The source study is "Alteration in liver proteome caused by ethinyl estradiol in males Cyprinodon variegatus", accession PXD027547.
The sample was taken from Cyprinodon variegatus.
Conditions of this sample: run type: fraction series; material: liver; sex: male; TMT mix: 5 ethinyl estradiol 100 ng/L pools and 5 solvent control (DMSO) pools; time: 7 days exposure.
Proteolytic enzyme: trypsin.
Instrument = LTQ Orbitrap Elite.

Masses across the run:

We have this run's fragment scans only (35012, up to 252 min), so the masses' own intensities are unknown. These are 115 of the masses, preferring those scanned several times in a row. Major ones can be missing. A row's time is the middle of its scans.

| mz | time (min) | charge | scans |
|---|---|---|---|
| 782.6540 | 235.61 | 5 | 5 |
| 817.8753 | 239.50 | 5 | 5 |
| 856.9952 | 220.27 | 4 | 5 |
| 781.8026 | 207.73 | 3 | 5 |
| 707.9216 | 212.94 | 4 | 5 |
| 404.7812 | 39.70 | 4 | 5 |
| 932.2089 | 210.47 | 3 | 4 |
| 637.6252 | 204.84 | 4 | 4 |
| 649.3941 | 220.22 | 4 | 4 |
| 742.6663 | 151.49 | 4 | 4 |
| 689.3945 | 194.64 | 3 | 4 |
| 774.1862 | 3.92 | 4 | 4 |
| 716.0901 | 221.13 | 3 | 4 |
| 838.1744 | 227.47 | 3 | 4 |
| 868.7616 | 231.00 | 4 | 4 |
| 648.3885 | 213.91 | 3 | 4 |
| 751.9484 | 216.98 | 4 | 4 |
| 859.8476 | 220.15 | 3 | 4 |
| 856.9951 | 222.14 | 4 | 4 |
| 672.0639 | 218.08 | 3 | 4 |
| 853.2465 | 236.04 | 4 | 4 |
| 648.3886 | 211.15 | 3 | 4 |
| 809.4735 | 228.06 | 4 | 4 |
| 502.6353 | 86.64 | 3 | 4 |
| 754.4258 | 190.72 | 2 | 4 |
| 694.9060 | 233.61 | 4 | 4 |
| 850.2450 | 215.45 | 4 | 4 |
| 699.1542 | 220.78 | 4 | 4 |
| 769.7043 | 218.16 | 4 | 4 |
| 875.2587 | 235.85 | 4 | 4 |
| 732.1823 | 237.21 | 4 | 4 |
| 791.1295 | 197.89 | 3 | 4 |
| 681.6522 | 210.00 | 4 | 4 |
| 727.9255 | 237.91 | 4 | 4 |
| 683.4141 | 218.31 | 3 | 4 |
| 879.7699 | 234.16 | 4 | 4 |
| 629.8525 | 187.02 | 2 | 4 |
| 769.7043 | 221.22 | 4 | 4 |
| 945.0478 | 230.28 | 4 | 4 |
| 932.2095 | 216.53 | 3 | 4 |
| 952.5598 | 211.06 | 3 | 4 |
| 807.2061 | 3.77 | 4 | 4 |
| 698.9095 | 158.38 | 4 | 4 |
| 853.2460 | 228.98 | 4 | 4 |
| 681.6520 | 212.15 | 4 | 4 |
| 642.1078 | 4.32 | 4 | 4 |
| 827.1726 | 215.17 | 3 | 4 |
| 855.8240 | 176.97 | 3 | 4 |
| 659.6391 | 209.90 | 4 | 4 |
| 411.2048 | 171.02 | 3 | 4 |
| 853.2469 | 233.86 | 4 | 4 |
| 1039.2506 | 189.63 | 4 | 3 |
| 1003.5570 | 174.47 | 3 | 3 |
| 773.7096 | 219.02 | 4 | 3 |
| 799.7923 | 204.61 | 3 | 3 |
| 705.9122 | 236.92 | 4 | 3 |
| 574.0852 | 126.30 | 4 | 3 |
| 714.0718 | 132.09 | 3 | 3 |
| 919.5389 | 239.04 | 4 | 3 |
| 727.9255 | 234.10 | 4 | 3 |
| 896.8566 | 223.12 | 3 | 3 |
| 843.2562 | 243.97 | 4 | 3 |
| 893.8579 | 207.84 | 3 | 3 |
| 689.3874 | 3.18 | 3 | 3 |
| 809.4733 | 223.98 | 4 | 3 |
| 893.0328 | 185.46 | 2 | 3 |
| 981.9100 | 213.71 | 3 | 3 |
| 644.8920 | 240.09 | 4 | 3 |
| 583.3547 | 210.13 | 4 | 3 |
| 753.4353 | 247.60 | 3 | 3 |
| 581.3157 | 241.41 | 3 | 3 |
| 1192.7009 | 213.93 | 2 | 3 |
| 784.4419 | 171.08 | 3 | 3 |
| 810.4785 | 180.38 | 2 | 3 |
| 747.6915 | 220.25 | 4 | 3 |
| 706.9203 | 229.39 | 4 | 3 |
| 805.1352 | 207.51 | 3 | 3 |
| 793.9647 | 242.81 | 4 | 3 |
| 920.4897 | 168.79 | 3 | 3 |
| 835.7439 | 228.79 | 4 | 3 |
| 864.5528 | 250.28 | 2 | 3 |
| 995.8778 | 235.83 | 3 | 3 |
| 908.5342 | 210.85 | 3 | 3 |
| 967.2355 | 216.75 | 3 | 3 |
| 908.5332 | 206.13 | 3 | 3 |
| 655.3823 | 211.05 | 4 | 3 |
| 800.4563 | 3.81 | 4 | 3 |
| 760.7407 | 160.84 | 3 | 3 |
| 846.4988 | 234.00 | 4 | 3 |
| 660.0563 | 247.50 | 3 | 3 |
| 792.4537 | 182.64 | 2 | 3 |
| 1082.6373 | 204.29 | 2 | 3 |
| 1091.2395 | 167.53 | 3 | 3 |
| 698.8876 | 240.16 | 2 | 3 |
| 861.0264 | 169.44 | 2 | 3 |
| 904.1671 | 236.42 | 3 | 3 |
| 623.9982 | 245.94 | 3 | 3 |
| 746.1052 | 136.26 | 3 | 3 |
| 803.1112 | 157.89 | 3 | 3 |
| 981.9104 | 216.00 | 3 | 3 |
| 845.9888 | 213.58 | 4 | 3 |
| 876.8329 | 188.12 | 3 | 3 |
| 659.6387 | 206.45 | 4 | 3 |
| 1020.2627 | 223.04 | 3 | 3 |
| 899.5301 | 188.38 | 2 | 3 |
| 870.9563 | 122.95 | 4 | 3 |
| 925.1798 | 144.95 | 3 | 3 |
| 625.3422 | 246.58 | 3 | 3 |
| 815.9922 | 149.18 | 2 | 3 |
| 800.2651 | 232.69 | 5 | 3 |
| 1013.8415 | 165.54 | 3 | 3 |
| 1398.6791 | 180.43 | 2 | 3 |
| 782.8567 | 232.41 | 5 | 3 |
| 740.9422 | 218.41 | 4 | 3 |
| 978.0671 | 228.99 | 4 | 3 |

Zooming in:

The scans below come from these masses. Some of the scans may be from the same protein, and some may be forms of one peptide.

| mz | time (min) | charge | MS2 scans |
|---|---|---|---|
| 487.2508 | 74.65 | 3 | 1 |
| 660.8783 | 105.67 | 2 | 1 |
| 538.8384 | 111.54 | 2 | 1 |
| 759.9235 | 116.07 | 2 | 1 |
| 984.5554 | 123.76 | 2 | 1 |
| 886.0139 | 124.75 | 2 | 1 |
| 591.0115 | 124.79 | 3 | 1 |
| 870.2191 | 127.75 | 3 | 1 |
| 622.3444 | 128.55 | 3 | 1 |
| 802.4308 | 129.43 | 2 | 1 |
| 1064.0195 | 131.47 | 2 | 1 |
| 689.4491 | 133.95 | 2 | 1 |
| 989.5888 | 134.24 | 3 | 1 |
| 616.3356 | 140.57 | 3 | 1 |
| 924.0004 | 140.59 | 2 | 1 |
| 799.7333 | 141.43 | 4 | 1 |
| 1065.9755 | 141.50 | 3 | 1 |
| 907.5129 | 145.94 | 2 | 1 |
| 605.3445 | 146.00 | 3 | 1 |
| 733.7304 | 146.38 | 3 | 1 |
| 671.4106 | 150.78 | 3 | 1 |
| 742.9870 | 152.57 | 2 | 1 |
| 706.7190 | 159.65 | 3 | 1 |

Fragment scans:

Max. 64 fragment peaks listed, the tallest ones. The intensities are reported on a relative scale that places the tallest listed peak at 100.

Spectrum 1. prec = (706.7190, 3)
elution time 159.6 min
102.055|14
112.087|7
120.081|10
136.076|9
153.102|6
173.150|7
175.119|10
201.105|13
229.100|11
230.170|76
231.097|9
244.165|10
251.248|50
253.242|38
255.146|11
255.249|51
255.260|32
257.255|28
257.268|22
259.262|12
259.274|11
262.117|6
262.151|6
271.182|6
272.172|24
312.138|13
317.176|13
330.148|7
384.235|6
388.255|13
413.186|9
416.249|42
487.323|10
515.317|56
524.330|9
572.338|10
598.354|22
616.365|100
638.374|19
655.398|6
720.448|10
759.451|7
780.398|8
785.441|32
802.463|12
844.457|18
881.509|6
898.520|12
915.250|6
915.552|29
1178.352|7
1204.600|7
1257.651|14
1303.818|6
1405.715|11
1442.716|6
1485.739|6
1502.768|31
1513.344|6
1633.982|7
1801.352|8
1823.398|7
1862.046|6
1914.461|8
Matches:
#1 (tmt)-WVTPMTEELFNLRPR | confident, 99%
From: NADH dehydrogenase [ubiquinone] 1 alpha subcomplex subunit 13 (A0A3Q2DTT1)
Fragment annotation:
102.055  immonium E
112.087  immonium R-17
120.081  immonium F
175.119  y1
201.105  int(PM-28)
229.100  int(PM)
230.170  whole tag
231.097  int(TE)
255.146  y2-17
262.117  int(FN)
271.182  y4(2+)
272.172  y2
312.138  int(TPM-18)
330.148  int(TPM)
384.235  int(NLR)
388.255  a1
416.249  b1
487.323  a2
515.317  b2
524.330  y4-17
598.354  b3-18
616.365  b3
638.374  y5-17
655.398  y5
785.441  y6-17
802.463  y6
844.457  b5
898.520  y7-17
915.552  y7
1257.651  y10-17
1405.715  y11
1485.739  y12-17
1502.768  y12

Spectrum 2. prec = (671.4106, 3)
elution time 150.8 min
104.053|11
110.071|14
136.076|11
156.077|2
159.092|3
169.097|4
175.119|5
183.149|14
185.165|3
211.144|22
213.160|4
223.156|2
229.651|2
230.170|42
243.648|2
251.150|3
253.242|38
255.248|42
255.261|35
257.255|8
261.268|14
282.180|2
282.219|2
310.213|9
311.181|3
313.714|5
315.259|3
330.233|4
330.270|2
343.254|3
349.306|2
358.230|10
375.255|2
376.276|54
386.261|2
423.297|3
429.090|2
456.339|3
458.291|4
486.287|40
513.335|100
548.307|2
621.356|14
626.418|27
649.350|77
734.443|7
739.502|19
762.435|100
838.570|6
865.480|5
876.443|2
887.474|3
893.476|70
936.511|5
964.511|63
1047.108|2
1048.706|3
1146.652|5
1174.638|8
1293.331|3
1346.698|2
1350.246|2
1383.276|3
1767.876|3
Matches:
#1 (tmt)-QQYLMAPLVLLHK(tmt) | confident, 99%
From: Arachidonate 15-lipoxygenase B-like (A0A3Q2GQK1)
Fragment annotation:
104.053  immonium M
110.071  immonium H
136.076  immonium Y
169.097  int(AP)
183.149  int(PL-28)
185.165  int(LV-28)
211.144  int(PL)
213.160  int(LV)
223.156  int(LH-28)
230.170  whole tag
251.150  int(LH)
282.180  int(APL)
310.213  int(PLV)
313.714  y3(2+)
330.233  a1
358.230  b1
376.276  y1
423.297  int(PLVL)
458.291  a2
486.287  b2
513.335  y2
621.356  a3
626.418  y3
649.350  b3
734.443  a4
739.502  y4
762.435  b4
838.570  y5
865.480  a5
876.443  b5-17
893.476  b5
936.511  a6
964.511  b6
1048.706  y7

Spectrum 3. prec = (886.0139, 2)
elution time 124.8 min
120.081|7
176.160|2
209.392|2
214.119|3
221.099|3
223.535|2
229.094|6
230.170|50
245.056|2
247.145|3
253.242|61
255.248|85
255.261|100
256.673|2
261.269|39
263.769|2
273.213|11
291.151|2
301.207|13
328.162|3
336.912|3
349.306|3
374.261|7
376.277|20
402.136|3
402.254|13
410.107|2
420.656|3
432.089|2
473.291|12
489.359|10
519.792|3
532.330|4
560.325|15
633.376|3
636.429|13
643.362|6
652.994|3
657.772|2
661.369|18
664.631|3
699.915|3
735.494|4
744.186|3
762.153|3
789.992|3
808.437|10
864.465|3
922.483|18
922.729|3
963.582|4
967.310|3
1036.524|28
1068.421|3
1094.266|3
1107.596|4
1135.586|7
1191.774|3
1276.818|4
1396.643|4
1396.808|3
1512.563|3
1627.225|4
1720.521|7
Matches:
#1 (tmt)-ATASTFNNVFIK(tmt) | confident, 99%
From: Arachidonate 15-lipoxygenase B-like (A0A3Q2GQK1)
Fragment annotation:
120.081  immonium F
230.170  whole tag
273.213  a1
301.207  b1
328.162  int(NNV)
374.261  a2
376.277  y1
402.254  b2
473.291  b3
489.359  y2
532.330  a4
560.325  b4
633.376  a5
636.429  y3
643.362  b5-18
661.369  b5
735.494  y4
808.437  b6
922.483  b7
963.582  y6
1036.524  b8
1107.596  a9
1135.586  b9

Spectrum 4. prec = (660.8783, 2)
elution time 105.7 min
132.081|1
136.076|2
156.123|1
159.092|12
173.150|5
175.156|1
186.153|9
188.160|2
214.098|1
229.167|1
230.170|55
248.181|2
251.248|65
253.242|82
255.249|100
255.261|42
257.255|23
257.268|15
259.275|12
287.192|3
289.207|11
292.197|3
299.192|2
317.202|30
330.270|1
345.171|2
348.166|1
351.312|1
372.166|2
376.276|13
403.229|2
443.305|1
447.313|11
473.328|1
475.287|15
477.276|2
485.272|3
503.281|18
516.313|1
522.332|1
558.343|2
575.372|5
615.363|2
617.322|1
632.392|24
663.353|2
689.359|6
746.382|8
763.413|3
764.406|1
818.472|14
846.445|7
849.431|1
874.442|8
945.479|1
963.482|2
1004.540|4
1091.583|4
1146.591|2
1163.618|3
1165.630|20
Matches:
#1 (tmt)-SWWGQAK(tmt) | confident, 99%
From: Complement factor H-related protein 5-like (A0A3Q2EAN1)
Fragment annotation:
159.092  immonium W
230.170  whole tag
289.207  a1
317.202  b1
372.166  int(WGQ)
376.276  y1
447.313  y2
475.287  a2
485.272  b2-18
503.281  b2
558.343  y3-17
575.372  y3
615.363  y4-17
632.392  y4
689.359  b3
746.382  b4
818.472  y5
846.445  a5
874.442  b5
945.479  b6

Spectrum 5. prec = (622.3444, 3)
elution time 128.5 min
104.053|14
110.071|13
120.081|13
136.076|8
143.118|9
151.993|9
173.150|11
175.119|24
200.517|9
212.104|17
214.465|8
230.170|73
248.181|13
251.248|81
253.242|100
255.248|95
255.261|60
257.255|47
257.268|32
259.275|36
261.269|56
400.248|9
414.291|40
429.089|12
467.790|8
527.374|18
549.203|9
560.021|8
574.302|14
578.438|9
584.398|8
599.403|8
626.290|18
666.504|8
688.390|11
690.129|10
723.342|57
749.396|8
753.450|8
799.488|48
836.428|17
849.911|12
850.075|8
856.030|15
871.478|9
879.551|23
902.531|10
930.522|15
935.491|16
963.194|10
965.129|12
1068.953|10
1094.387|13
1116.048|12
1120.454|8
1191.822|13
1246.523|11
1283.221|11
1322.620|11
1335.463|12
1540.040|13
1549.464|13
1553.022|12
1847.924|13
Matches:
#1 (tmt)-AIITNGMVIPNYSSR | confident, 99%
From: Urocanate hydratase (A0A3Q2CGQ3)
Fragment annotation:
104.053  immonium M
136.076  immonium Y
175.119  y1
230.170  whole tag
414.291  b2
527.374  b3
626.290  y5
723.342  y6
799.488  b6
836.428  y7
902.531  a7
930.522  b7
935.491  y8

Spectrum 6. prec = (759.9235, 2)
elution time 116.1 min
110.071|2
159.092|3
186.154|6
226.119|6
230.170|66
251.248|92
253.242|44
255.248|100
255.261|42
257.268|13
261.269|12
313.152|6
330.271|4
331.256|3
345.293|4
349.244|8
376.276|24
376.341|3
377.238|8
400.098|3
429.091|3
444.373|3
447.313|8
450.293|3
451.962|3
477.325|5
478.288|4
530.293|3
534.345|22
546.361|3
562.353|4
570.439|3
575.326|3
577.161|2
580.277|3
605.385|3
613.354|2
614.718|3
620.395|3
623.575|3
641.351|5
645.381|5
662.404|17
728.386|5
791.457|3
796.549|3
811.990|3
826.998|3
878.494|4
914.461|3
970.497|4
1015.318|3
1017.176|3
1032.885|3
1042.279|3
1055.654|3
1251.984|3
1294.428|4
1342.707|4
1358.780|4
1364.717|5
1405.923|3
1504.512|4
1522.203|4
Matches:
#1 (tmt)-FTYSWQTK(tmt) | probable, 90%
From: Complement factor H-related protein 5-like (A0A3Q2EAN1)
Fragment annotation:
159.092  immonium W
230.170  whole tag
349.244  a1
376.276  y1
377.238  b1
450.293  a2
477.325  y2
478.288  b2
605.385  y3
613.354  a3
641.351  b3
728.386  b4
791.457  y4
878.494  y5
914.461  b5

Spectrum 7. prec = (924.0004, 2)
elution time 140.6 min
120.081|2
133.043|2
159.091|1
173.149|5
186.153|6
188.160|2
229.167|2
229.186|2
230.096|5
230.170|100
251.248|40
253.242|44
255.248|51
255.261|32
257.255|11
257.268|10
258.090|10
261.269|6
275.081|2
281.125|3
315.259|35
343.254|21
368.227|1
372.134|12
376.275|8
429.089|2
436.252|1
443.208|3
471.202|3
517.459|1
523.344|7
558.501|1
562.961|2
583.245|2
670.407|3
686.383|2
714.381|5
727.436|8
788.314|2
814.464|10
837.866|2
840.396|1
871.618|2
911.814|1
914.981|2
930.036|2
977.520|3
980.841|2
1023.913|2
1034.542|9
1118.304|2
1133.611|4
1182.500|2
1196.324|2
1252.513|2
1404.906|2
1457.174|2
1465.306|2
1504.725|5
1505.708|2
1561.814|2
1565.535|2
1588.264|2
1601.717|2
Matches:
#1 (tmt)-IPC(cam)NVGYSGFFK(tmt) | confident, 99%
From: Complement factor H-related protein 5-like (A0A3Q2EAN1)
Fragment annotation:
120.081  immonium F
133.043  immonium C(cam)
230.170  whole tag
315.259  a1
343.254  b1
372.134  int(PC(cam)N)
376.275  y1
471.202  int(PC(cam)NV)
523.344  y2
670.407  y3
686.383  a4
714.381  b4
727.436  y4
814.464  y5
914.981  parent-18(2+)
977.520  y6
1034.542  y7
1133.611  y8
1504.725  y11

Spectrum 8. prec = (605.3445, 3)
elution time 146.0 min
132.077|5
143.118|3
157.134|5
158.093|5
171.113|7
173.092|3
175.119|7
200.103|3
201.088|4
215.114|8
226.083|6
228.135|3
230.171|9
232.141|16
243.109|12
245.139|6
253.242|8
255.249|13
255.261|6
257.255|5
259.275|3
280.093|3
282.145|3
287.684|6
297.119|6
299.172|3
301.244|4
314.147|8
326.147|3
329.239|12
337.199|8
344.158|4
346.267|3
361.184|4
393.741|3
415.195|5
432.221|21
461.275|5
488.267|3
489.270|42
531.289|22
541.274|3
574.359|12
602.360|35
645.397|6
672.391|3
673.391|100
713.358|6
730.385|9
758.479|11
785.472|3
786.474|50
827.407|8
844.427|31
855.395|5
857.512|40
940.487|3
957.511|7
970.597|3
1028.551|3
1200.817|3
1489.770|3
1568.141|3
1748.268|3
Matches:
#1 (tmt)-VC(cam)IALAINQAVAEGR | confident, 99%
From: Urocanate hydratase (A0A3Q2CGQ3)
Fragment annotation:
143.118  int(AV-28)
158.093  y1-17
171.113  int(AV)
173.092  int(AE-28)
175.119  y1
200.103  int(QA)
201.088  int(AE)
215.114  y2-17
228.135  int(IN)
230.171  whole tag
232.141  y2
243.109  int(NQ)
299.172  int(AIN)
301.244  a1
314.147  int(NQA)
329.239  b1
344.158  y3-17
361.184  y3
415.195  y4-17
432.221  y4
461.275  a2
489.270  b2
531.289  y5
574.359  a3
602.360  b3
645.397  a4
673.391  b4
713.358  y7-17
730.385  y7
758.479  a5
786.474  b5
827.407  y8-17
844.427  y8
857.512  b6
940.487  y9-17
957.511  y9
970.597  b7
1028.551  y10

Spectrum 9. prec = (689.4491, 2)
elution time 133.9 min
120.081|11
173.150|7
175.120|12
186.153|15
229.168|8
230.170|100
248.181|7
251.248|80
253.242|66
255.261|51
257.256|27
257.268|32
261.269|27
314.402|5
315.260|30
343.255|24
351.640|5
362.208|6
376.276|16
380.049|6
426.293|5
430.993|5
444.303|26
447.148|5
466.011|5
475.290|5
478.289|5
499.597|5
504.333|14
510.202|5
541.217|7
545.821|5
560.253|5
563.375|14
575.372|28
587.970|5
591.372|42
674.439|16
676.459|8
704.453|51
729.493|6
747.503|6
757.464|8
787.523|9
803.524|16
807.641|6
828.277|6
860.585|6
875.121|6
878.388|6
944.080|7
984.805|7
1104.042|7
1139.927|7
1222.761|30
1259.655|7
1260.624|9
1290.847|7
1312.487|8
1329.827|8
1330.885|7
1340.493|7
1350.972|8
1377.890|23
Matches:
#1 (tmt)-LTFLVAQK(tmt) | confident, 99%
From: acetyl-CoA carboxylase (A0A3Q2C9J6)
Fragment annotation:
120.081  immonium F
230.170  whole tag
315.260  a1
343.255  b1
362.208  int(TFL)
376.276  y1
426.293  b2-18
444.303  b2
504.333  y2
563.375  a3
575.372  y3
591.372  b3
674.439  y4
676.459  a4
704.453  b4
787.523  y5
803.524  b5
1377.890  parent

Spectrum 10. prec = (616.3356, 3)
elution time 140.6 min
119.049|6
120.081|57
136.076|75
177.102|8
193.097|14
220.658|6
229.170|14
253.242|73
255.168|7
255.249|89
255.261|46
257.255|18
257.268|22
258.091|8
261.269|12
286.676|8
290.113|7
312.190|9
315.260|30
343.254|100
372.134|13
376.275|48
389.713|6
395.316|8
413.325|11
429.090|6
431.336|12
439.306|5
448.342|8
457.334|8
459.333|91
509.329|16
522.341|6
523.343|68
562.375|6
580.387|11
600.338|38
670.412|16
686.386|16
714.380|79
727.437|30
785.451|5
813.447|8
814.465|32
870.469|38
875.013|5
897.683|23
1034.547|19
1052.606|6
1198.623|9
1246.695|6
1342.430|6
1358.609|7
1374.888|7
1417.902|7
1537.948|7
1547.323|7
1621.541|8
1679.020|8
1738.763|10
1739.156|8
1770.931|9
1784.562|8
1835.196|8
The same neutral mass as scan 7, in a different charge state and at about the same time. Recurring here: scan 7's b1, b4, y1, y2, y3, y4, y5 and y7.
Matches:
#1 (tmt)-IPC(cam)NVGYSGFFK(tmt) | confident, 99%
From: Complement factor H-related protein 5-like (A0A3Q2EAN1)
Fragment annotation:
120.081  immonium F
136.076  immonium Y
258.091  int(PC(cam))
315.260  a1
343.254  b1
372.134  int(PC(cam)N)
376.275  y1
523.343  y2
600.338  b3
670.412  y3
686.386  a4
714.380  b4
727.437  y4
785.451  a5
813.447  b5
814.465  y5
870.469  b6
1034.547  y7

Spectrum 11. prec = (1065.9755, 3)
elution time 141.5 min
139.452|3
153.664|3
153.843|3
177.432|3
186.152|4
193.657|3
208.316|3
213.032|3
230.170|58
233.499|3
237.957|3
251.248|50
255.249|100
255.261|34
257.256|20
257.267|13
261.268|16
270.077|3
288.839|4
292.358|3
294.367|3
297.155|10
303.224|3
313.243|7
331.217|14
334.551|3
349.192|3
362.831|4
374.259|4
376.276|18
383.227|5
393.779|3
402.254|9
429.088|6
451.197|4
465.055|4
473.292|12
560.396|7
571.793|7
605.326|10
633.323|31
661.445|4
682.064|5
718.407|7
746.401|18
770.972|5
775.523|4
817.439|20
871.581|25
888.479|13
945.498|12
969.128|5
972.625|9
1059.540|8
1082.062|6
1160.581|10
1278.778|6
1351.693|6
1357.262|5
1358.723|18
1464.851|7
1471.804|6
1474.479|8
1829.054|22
Matches:
#1 (tmt)-TAAC(cam)LAAGNTVVLK(tmt)PAQVTPLTALK(tmt) | confident, 99%
From: Aldehyde dehydrogenase domain-containing protein (A0A3Q2FSW7)
Fragment annotation:
230.170  whole tag
297.155  int(PAQ)
303.224  a1
331.217  b1
374.259  a2
376.276  y1
383.227  int(PLTA)
402.254  b2
473.292  b3
560.396  y3
605.326  a4
633.323  b4
661.445  y4
718.407  a5
746.401  b5
817.439  b6
871.581  y6
888.479  b7
945.498  b8
969.128  y14(2+)
972.625  y7
1059.540  b9
1160.581  b10
1358.723  b12
1471.804  b13
1829.054  b14

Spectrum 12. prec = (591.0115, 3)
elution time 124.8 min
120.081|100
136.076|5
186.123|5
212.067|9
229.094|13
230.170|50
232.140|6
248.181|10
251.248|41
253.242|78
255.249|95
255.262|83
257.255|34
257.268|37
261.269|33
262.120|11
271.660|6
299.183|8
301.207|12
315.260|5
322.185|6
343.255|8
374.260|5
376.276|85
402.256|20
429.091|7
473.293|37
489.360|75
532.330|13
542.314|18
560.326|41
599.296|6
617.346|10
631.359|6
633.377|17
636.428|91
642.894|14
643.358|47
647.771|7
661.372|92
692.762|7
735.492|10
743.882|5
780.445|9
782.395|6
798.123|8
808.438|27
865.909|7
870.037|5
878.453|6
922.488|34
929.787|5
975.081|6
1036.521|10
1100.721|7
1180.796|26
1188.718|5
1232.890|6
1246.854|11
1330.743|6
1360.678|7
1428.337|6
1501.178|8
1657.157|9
Same neutral mass as scan 3, in a different charge state and at about the same time. Shared peaks include that scan's b5, b6, b7, b8, y1, y2, y3 and y4.
Matches:
#1 (tmt)-ATASTFNNVFIK(tmt) | confident, 99%
From: Arachidonate 15-lipoxygenase B-like (A0A3Q2GQK1)
Fragment annotation:
120.081  immonium F
229.094  int(NN)
230.170  whole tag
262.120  int(FN)
301.207  b1
374.260  a2
376.276  y1
402.256  b2
473.293  b3
489.360  y2
532.330  a4
542.314  b4-18
560.326  b4
633.377  a5
636.428  y3
643.358  b5-18
661.372  b5
735.492  y4
780.445  a6
808.438  b6
922.488  b7
1036.521  b8

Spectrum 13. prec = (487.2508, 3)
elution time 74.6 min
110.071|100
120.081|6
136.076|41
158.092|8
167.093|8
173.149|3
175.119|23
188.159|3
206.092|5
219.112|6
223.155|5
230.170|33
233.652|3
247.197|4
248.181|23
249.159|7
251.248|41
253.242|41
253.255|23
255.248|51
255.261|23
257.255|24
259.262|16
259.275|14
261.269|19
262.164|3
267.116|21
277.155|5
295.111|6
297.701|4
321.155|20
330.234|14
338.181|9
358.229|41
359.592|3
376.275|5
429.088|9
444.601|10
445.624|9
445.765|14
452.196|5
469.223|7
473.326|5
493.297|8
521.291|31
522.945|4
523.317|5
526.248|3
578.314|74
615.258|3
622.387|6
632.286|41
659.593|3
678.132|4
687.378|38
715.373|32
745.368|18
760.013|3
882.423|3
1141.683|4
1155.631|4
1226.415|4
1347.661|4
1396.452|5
Matches:
#1 (tmt)-QYGHIYMYR | confident, 99%
From: Urocanate hydratase (A0A3Q2CGQ3)
Fragment annotation:
110.071  immonium H
136.076  immonium Y
158.092  y1-17
175.119  y1
230.170  whole tag
249.159  int(IY-28)
267.116  int(YM-28)
277.155  int(IY)
295.111  int(YM)
321.155  y2-17
330.234  a1
338.181  y2
358.229  b1
452.196  y3-17
469.223  y3
493.297  a2
521.291  b2
578.314  b3
615.258  y4-17
632.286  y4
687.378  a4
715.373  b4
745.368  y5
882.423  y6

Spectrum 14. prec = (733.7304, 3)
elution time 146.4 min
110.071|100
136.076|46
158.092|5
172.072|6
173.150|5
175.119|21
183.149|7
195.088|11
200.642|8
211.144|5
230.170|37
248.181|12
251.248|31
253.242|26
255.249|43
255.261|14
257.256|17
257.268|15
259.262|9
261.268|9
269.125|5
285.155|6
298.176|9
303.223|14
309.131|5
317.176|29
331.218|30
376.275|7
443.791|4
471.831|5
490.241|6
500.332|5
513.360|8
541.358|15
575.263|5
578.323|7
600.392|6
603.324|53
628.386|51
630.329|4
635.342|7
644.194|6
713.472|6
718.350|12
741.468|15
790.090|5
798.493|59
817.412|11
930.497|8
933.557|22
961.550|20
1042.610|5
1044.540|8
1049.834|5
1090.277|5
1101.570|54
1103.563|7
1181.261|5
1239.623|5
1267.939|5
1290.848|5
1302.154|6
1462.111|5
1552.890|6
Matches:
#1 (tmt)-TPLSLGYHGNIVDLWER | confident, 99%
From: Urocanate hydratase (A0A3Q2CGQ3)
Fragment annotation:
110.071  immonium H
136.076  immonium Y
158.092  y1-17
172.072  int(GN)
175.119  y1
183.149  int(PL-28)
195.088  int(HG)
211.144  int(PL)
230.170  whole tag
285.155  int(GNI)
298.176  int(PLS)
303.223  a1
309.131  int(HGN)
331.218  b1
490.241  y3
513.360  a3
541.358  b3
578.323  b9(2+)
600.392  a4
603.324  y4
628.386  b4
635.342  b10(2+)
713.472  a5
718.350  y5
741.468  b5
798.493  b6
817.412  y6
930.497  y7
933.557  a7
961.550  b7
1044.540  y8
1101.570  y9

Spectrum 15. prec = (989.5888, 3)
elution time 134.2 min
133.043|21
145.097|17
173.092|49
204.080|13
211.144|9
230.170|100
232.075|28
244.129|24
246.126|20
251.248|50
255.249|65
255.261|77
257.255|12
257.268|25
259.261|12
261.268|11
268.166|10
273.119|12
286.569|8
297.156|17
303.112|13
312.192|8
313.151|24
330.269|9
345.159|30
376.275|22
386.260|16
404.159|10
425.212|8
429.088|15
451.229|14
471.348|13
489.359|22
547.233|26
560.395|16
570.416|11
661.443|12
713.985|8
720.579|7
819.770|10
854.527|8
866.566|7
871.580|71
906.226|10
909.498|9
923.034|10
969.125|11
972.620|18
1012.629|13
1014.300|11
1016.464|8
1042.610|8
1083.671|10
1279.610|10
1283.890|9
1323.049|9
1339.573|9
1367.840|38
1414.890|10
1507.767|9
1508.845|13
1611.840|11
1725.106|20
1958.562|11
Relative to scan 11, the neutral mass is about 229.16 Da lighter. The peaks in common include that scan's y1, y3, y4, y6, y7 and y14(2+). Shifted by that mass: scan 11's b2 to 173.092, b3 to 244.129, b4 to 404.159.
Matches:
#1 TAAC(cam)LAAGNTVVLK(tmt)PAQVTPLTALK(tmt) | confident, 99%
From: Aldehyde dehydrogenase domain-containing protein (A0A3Q2FSW7)
Fragment annotation:
133.043  immonium C(cam)
145.097  a2
173.092  b2
230.170  whole tag
244.129  b3
273.119  int(GNT)
297.156  int(PAQ)
303.112  int(AAC(cam))
312.192  int(TPL)
345.159  int(AC(cam)L)
376.275  y1
404.159  b4
471.348  y2-18
489.359  y2
560.395  y3
570.416  int(VLK(tmt))
661.443  y4
871.580  y6
969.125  y14(2+)
972.620  y7
1367.840  y11
1725.106  y12

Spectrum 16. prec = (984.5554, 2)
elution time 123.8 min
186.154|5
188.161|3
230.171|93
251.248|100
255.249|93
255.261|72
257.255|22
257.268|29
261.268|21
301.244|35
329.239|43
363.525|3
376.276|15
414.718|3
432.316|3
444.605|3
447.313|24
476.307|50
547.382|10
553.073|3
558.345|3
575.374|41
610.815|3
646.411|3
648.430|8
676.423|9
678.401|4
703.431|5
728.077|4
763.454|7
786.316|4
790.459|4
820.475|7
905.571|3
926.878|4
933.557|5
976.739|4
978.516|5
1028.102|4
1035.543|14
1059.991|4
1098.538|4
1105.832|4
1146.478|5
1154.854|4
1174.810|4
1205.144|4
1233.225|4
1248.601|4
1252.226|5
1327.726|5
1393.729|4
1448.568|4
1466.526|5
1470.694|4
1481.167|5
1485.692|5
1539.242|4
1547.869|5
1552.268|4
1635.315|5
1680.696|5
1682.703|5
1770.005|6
Matches:
#1 (tmt)-VFVTSGLGGMSGAQAK(tmt) | confident, 99%
From: Urocanate hydratase (A0A3Q2CGQ3)
Fragment annotation:
230.171  whole tag
301.244  a1
329.239  b1
376.276  y1
447.313  y2
476.307  b2
547.382  a3
558.345  y3-17
575.374  b3
646.411  y4
648.430  a4
676.423  b4
703.431  y5
763.454  b5
790.459  y6
820.475  b6
933.557  b7
978.516  y8
1035.543  y9
1393.729  b13

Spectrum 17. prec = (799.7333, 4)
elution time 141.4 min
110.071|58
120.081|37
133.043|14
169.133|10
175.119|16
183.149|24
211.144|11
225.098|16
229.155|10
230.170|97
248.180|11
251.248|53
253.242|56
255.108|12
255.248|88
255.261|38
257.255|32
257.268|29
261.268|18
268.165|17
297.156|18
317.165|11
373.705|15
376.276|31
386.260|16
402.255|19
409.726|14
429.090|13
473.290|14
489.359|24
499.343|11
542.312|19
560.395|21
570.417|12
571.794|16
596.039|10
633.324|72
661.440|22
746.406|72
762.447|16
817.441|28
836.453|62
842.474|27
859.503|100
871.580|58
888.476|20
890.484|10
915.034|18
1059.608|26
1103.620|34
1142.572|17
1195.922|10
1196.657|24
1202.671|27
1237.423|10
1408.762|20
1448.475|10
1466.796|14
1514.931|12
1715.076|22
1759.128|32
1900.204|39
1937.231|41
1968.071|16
Same neutral mass as scan 11, at another charge and at about the same time. Recurring here: scan 11's b4, b5, b6, b7, y1, y3, y4 and y6.
Matches:
#1 (tmt)-TAAC(cam)LAAGNTVVLK(tmt)PAQVTPLTALK(tmt) | confident, 99%
From: Aldehyde dehydrogenase domain-containing protein (A0A3Q2FSW7)
Fragment annotation:
133.043  immonium C(cam)
230.170  whole tag
297.156  int(PAQ)
376.276  y1
402.255  b2
473.290  b3
489.359  y2
560.395  y3
570.417  int(VLK(tmt))
633.324  b4
661.440  y4
746.406  b5
817.441  b6
871.580  y6
888.476  b7
915.034  b14(2+)
1142.572  b10-18
1937.231  y14

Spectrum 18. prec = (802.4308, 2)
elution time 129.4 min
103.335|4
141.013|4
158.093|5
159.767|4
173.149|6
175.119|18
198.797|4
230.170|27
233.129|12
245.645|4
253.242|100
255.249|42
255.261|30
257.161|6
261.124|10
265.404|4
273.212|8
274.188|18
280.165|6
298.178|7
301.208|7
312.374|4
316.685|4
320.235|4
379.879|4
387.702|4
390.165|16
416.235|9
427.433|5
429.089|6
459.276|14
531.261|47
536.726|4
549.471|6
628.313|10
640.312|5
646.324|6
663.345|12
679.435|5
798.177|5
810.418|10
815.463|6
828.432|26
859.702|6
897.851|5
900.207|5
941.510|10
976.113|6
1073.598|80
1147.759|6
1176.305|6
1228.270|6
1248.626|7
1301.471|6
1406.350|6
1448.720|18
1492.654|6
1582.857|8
Matches:
#1 (tmt)-ADDPLSLPYEVR | confident, 99%
From: Arachidonate 15-lipoxygenase B-like (A0A3Q2GQK1)
Fragment annotation:
158.093  y1-17
175.119  y1
230.170  whole tag
257.161  y2-17
273.212  a1
274.188  y2
280.165  int(PLS-18)
298.178  int(PLS)
301.208  b1
390.165  int(PYE)
416.235  b2
531.261  b3
628.313  b4
646.324  y5-17
663.345  y5
810.418  b6-18
828.432  b6
941.510  b7
1073.598  y9

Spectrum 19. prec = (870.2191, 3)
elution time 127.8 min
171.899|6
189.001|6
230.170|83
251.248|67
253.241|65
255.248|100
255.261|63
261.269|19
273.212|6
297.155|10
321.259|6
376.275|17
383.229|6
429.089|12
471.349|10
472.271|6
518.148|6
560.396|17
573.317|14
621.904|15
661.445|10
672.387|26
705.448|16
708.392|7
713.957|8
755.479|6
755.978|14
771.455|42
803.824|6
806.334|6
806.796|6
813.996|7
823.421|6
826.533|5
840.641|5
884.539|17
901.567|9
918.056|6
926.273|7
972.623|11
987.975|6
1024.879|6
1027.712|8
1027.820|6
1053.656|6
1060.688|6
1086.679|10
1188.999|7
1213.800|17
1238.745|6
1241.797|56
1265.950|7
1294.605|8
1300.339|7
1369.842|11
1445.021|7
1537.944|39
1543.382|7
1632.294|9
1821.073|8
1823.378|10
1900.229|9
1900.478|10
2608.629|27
Compared with scan 15, the neutral mass is about 358.11 Da lighter. Recurring here: that scan's y1, y3, y4 and y7.
Matches:
#1 (tmt)-AGNTVVLK(tmt)PAQVTPLTALK(tmt) | confident, 99%
From: Aldehyde dehydrogenase domain-containing protein (A0A3Q2FSW7)
Fragment annotation:
230.170  whole tag
273.212  a1
297.155  int(PAQ)
376.275  y1
383.229  int(PLTA)
471.349  y2-18
472.271  b3
560.396  y3
573.317  b4
661.445  y4
672.387  b5
705.448  b10(2+)
771.455  b6
884.539  b7
918.056  b14(2+)
972.623  y7
1213.800  a8
1241.797  b8
1537.944  b11
2608.629  parent

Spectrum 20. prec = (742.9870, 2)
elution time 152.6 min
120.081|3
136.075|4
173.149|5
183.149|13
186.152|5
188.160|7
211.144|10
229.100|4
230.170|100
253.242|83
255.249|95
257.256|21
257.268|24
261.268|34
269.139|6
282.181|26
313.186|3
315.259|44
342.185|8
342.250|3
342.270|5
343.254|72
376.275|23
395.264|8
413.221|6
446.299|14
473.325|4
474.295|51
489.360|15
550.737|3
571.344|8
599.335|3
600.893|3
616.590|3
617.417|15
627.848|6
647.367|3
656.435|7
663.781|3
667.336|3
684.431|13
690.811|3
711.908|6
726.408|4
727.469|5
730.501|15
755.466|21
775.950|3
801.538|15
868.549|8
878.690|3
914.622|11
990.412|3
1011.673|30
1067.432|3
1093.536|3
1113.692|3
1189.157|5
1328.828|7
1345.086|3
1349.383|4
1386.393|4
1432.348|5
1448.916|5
Matches:
#1 (tmt)-LMPIAIQLK(tmt) | confident, 99%
From: Arachidonate 15-lipoxygenase B-like (A0A3Q2GQK1)
Fragment annotation:
230.170  whole tag
282.181  int(PIA)
313.186  int(AIQ)
315.259  a1
342.185  int(MPI)
343.254  b1
376.275  y1
395.264  int(PIAI)
413.221  int(MPIA)
446.299  a2
474.295  b2
489.360  y2
571.344  b3
617.417  y3
656.435  a4
684.431  b4
727.469  a5
730.501  y4
755.466  b5
801.538  y5
868.549  b6
914.622  y6
1011.673  y7

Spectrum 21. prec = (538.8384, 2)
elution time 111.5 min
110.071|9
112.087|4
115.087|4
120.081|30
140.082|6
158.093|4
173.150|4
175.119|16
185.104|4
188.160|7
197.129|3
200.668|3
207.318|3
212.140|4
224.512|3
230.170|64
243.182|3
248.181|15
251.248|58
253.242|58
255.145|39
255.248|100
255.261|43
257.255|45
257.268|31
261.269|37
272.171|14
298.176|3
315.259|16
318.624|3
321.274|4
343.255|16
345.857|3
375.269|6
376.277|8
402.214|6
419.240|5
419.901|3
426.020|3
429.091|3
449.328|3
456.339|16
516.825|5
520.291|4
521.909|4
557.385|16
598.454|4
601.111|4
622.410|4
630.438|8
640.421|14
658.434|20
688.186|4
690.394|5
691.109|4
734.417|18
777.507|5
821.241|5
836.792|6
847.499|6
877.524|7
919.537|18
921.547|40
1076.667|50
Matches:
#1 (tmt)-ILTTFPR | confident, 99%
From: Fas (TNFRSF6) associated factor 1 (A0A3Q2EK99)
Fragment annotation:
112.087  immonium R-17
120.081  immonium F
158.093  y1-17
175.119  y1
230.170  whole tag
255.145  y2-17
272.171  y2
315.259  a1
343.255  b1
402.214  y3-17
419.240  y3
456.339  b2
520.291  y4
557.385  b3
630.438  a4
640.421  b4-18
658.434  b4
734.417  y6
1076.667  parent

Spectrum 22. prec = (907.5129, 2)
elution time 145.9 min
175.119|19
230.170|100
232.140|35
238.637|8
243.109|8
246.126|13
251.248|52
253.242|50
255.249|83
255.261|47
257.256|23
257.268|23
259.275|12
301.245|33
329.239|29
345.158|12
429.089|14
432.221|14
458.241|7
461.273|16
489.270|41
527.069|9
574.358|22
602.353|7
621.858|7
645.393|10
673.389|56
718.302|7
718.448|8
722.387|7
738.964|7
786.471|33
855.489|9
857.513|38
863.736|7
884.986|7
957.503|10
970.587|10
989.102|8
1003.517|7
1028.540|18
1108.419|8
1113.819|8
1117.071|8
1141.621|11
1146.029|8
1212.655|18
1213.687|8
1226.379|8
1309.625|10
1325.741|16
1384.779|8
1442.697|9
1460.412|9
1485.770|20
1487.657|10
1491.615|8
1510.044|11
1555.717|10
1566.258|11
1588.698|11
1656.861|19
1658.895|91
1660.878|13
The same neutral mass as scan 8, in a different charge state and at about the same time. The peaks in common include that scan's b5, b6, b7, y1, y2, y4, y9 and y10.
Matches:
#1 (tmt)-VC(cam)IALAINQAVAEGR | confident, 99%
From: Urocanate hydratase (A0A3Q2CGQ3)
Fragment annotation:
175.119  y1
230.170  whole tag
232.140  y2
301.245  a1
329.239  b1
345.158  int(C(cam)IA)
432.221  y4
458.241  int(C(cam)IAL)
461.273  a2
489.270  b2
574.358  a3
602.353  b3
645.393  a4
673.389  b4
786.471  b5
857.513  b6
957.503  y9
970.587  b7
1028.540  y10
1141.621  y11
1212.655  y12
1325.741  y13
1485.770  y14

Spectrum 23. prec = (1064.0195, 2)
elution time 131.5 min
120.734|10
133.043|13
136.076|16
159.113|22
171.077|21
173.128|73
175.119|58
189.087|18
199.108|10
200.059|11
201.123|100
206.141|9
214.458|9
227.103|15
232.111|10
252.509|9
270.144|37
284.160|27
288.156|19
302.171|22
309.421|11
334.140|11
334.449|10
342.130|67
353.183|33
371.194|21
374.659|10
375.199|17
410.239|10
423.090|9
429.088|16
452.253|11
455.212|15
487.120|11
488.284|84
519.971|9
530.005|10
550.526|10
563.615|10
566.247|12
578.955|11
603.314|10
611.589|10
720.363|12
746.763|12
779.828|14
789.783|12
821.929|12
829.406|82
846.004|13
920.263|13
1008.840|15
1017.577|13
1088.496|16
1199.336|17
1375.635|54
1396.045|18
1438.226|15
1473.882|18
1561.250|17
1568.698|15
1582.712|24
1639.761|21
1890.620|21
Matches:
#1 SLTSVTYSSLC(cam)VPEDIAER | confident, 99%
From: Arachidonate 15-lipoxygenase B-like (A0A3Q2GQK1)
Fragment annotation:
133.043  immonium C(cam)
136.076  immonium Y
171.077  int(TS-18)
173.128  a2
175.119  y1
189.087  int(TS)
199.108  int(PE-28)
201.123  b2
227.103  int(PE)
270.144  int(TSV-18)
284.160  b3-18
288.156  int(TSV)
302.171  b3
342.130  int(PED)
371.194  b4-18
375.199  y3
455.212  int(PEDI)
488.284  y4
603.314  y5
829.406  y7
1088.496  y9
1639.761  b15

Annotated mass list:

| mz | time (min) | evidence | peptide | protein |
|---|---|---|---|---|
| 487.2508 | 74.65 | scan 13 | (tmt)-QYGHIYMYR | Urocanate hydratase (A0A3Q2CGQ3) |
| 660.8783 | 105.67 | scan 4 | (tmt)-SWWGQAK(tmt) | Complement factor H-related protein 5-like (A0A3Q2EAN1) |
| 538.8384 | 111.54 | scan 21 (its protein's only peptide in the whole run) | (tmt)-ILTTFPR | Fas (TNFRSF6) associated factor 1 (A0A3Q2EK99) (rests on one peptide) |
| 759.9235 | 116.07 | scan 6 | (tmt)-FTYSWQTK(tmt) | Complement factor H-related protein 5-like (A0A3Q2EAN1) |
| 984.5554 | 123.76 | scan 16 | (tmt)-VFVTSGLGGMSGAQAK(tmt) | Urocanate hydratase (A0A3Q2CGQ3) |
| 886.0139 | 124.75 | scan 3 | (tmt)-ATASTFNNVFIK(tmt) | Arachidonate 15-lipoxygenase B-like (A0A3Q2GQK1) |
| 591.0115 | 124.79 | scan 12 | (tmt)-ATASTFNNVFIK(tmt) | Arachidonate 15-lipoxygenase B-like (A0A3Q2GQK1) |
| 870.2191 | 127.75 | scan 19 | (tmt)-AGNTVVLK(tmt)PAQVTPLTALK(tmt) | Aldehyde dehydrogenase domain-containing protein (A0A3Q2FSW7) |
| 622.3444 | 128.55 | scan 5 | (tmt)-AIITNGMVIPNYSSR | Urocanate hydratase (A0A3Q2CGQ3) |
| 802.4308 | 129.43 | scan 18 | (tmt)-ADDPLSLPYEVR | Arachidonate 15-lipoxygenase B-like (A0A3Q2GQK1) |
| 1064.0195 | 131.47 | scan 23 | SLTSVTYSSLC(cam)VPEDIAER | Arachidonate 15-lipoxygenase B-like (A0A3Q2GQK1) |
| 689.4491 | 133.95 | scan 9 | (tmt)-LTFLVAQK(tmt) | acetyl-CoA carboxylase (A0A3Q2C9J6) |
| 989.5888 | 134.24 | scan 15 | TAAC(cam)LAAGNTVVLK(tmt)PAQVTPLTALK(tmt) | Aldehyde dehydrogenase domain-containing protein (A0A3Q2FSW7) |
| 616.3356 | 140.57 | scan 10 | (tmt)-IPC(cam)NVGYSGFFK(tmt) | Complement factor H-related protein 5-like (A0A3Q2EAN1) |
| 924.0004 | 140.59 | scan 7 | (tmt)-IPC(cam)NVGYSGFFK(tmt) | Complement factor H-related protein 5-like (A0A3Q2EAN1) |
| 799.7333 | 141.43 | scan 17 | (tmt)-TAAC(cam)LAAGNTVVLK(tmt)PAQVTPLTALK(tmt) | Aldehyde dehydrogenase domain-containing protein (A0A3Q2FSW7) |
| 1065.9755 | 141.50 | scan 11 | (tmt)-TAAC(cam)LAAGNTVVLK(tmt)PAQVTPLTALK(tmt) | Aldehyde dehydrogenase domain-containing protein (A0A3Q2FSW7) |
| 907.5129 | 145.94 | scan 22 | (tmt)-VC(cam)IALAINQAVAEGR | Urocanate hydratase (A0A3Q2CGQ3) |
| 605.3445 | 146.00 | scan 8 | (tmt)-VC(cam)IALAINQAVAEGR | Urocanate hydratase (A0A3Q2CGQ3) |
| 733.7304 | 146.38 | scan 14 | (tmt)-TPLSLGYHGNIVDLWER | Urocanate hydratase (A0A3Q2CGQ3) |
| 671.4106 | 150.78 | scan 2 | (tmt)-QQYLMAPLVLLHK(tmt) | Arachidonate 15-lipoxygenase B-like (A0A3Q2GQK1) |
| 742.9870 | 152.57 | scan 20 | (tmt)-LMPIAIQLK(tmt) | Arachidonate 15-lipoxygenase B-like (A0A3Q2GQK1) |
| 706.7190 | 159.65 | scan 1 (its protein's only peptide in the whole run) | (tmt)-WVTPMTEELFNLRPR | NADH dehydrogenase [ubiquinone] 1 alpha subcomplex subunit 13 (A0A3Q2DTT1) (rests on one peptide) |

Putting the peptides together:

- Scans 2, 3, 12, 18, 20 and 23: 5 peptides of Arachidonate 15-lipoxygenase B-like (A0A3Q2GQK1). These scans cover residues 14-25, 161-172, 304-316, 322-330 and 441-459 of its 672 residues.
- Scans 4, 6, 7 and 10: 3 peptides of Complement factor H-related protein 5-like (A0A3Q2EAN1). These scans cover residues 25-36, 406-412 and 788-795 of its 834 residues.
- Scans 5, 8, 13, 14, 16 and 22: 5 peptides of Urocanate hydratase (A0A3Q2CGQ3). These scans cover residues 70-78, 174-188, 243-258, 308-324 and 519-533 of its 675 residues.
- Scans 11, 15, 17 and 19: 2 peptides of Aldehyde dehydrogenase domain-containing protein (A0A3Q2FSW7). These scans cover residues 159-183 of its 216 residues.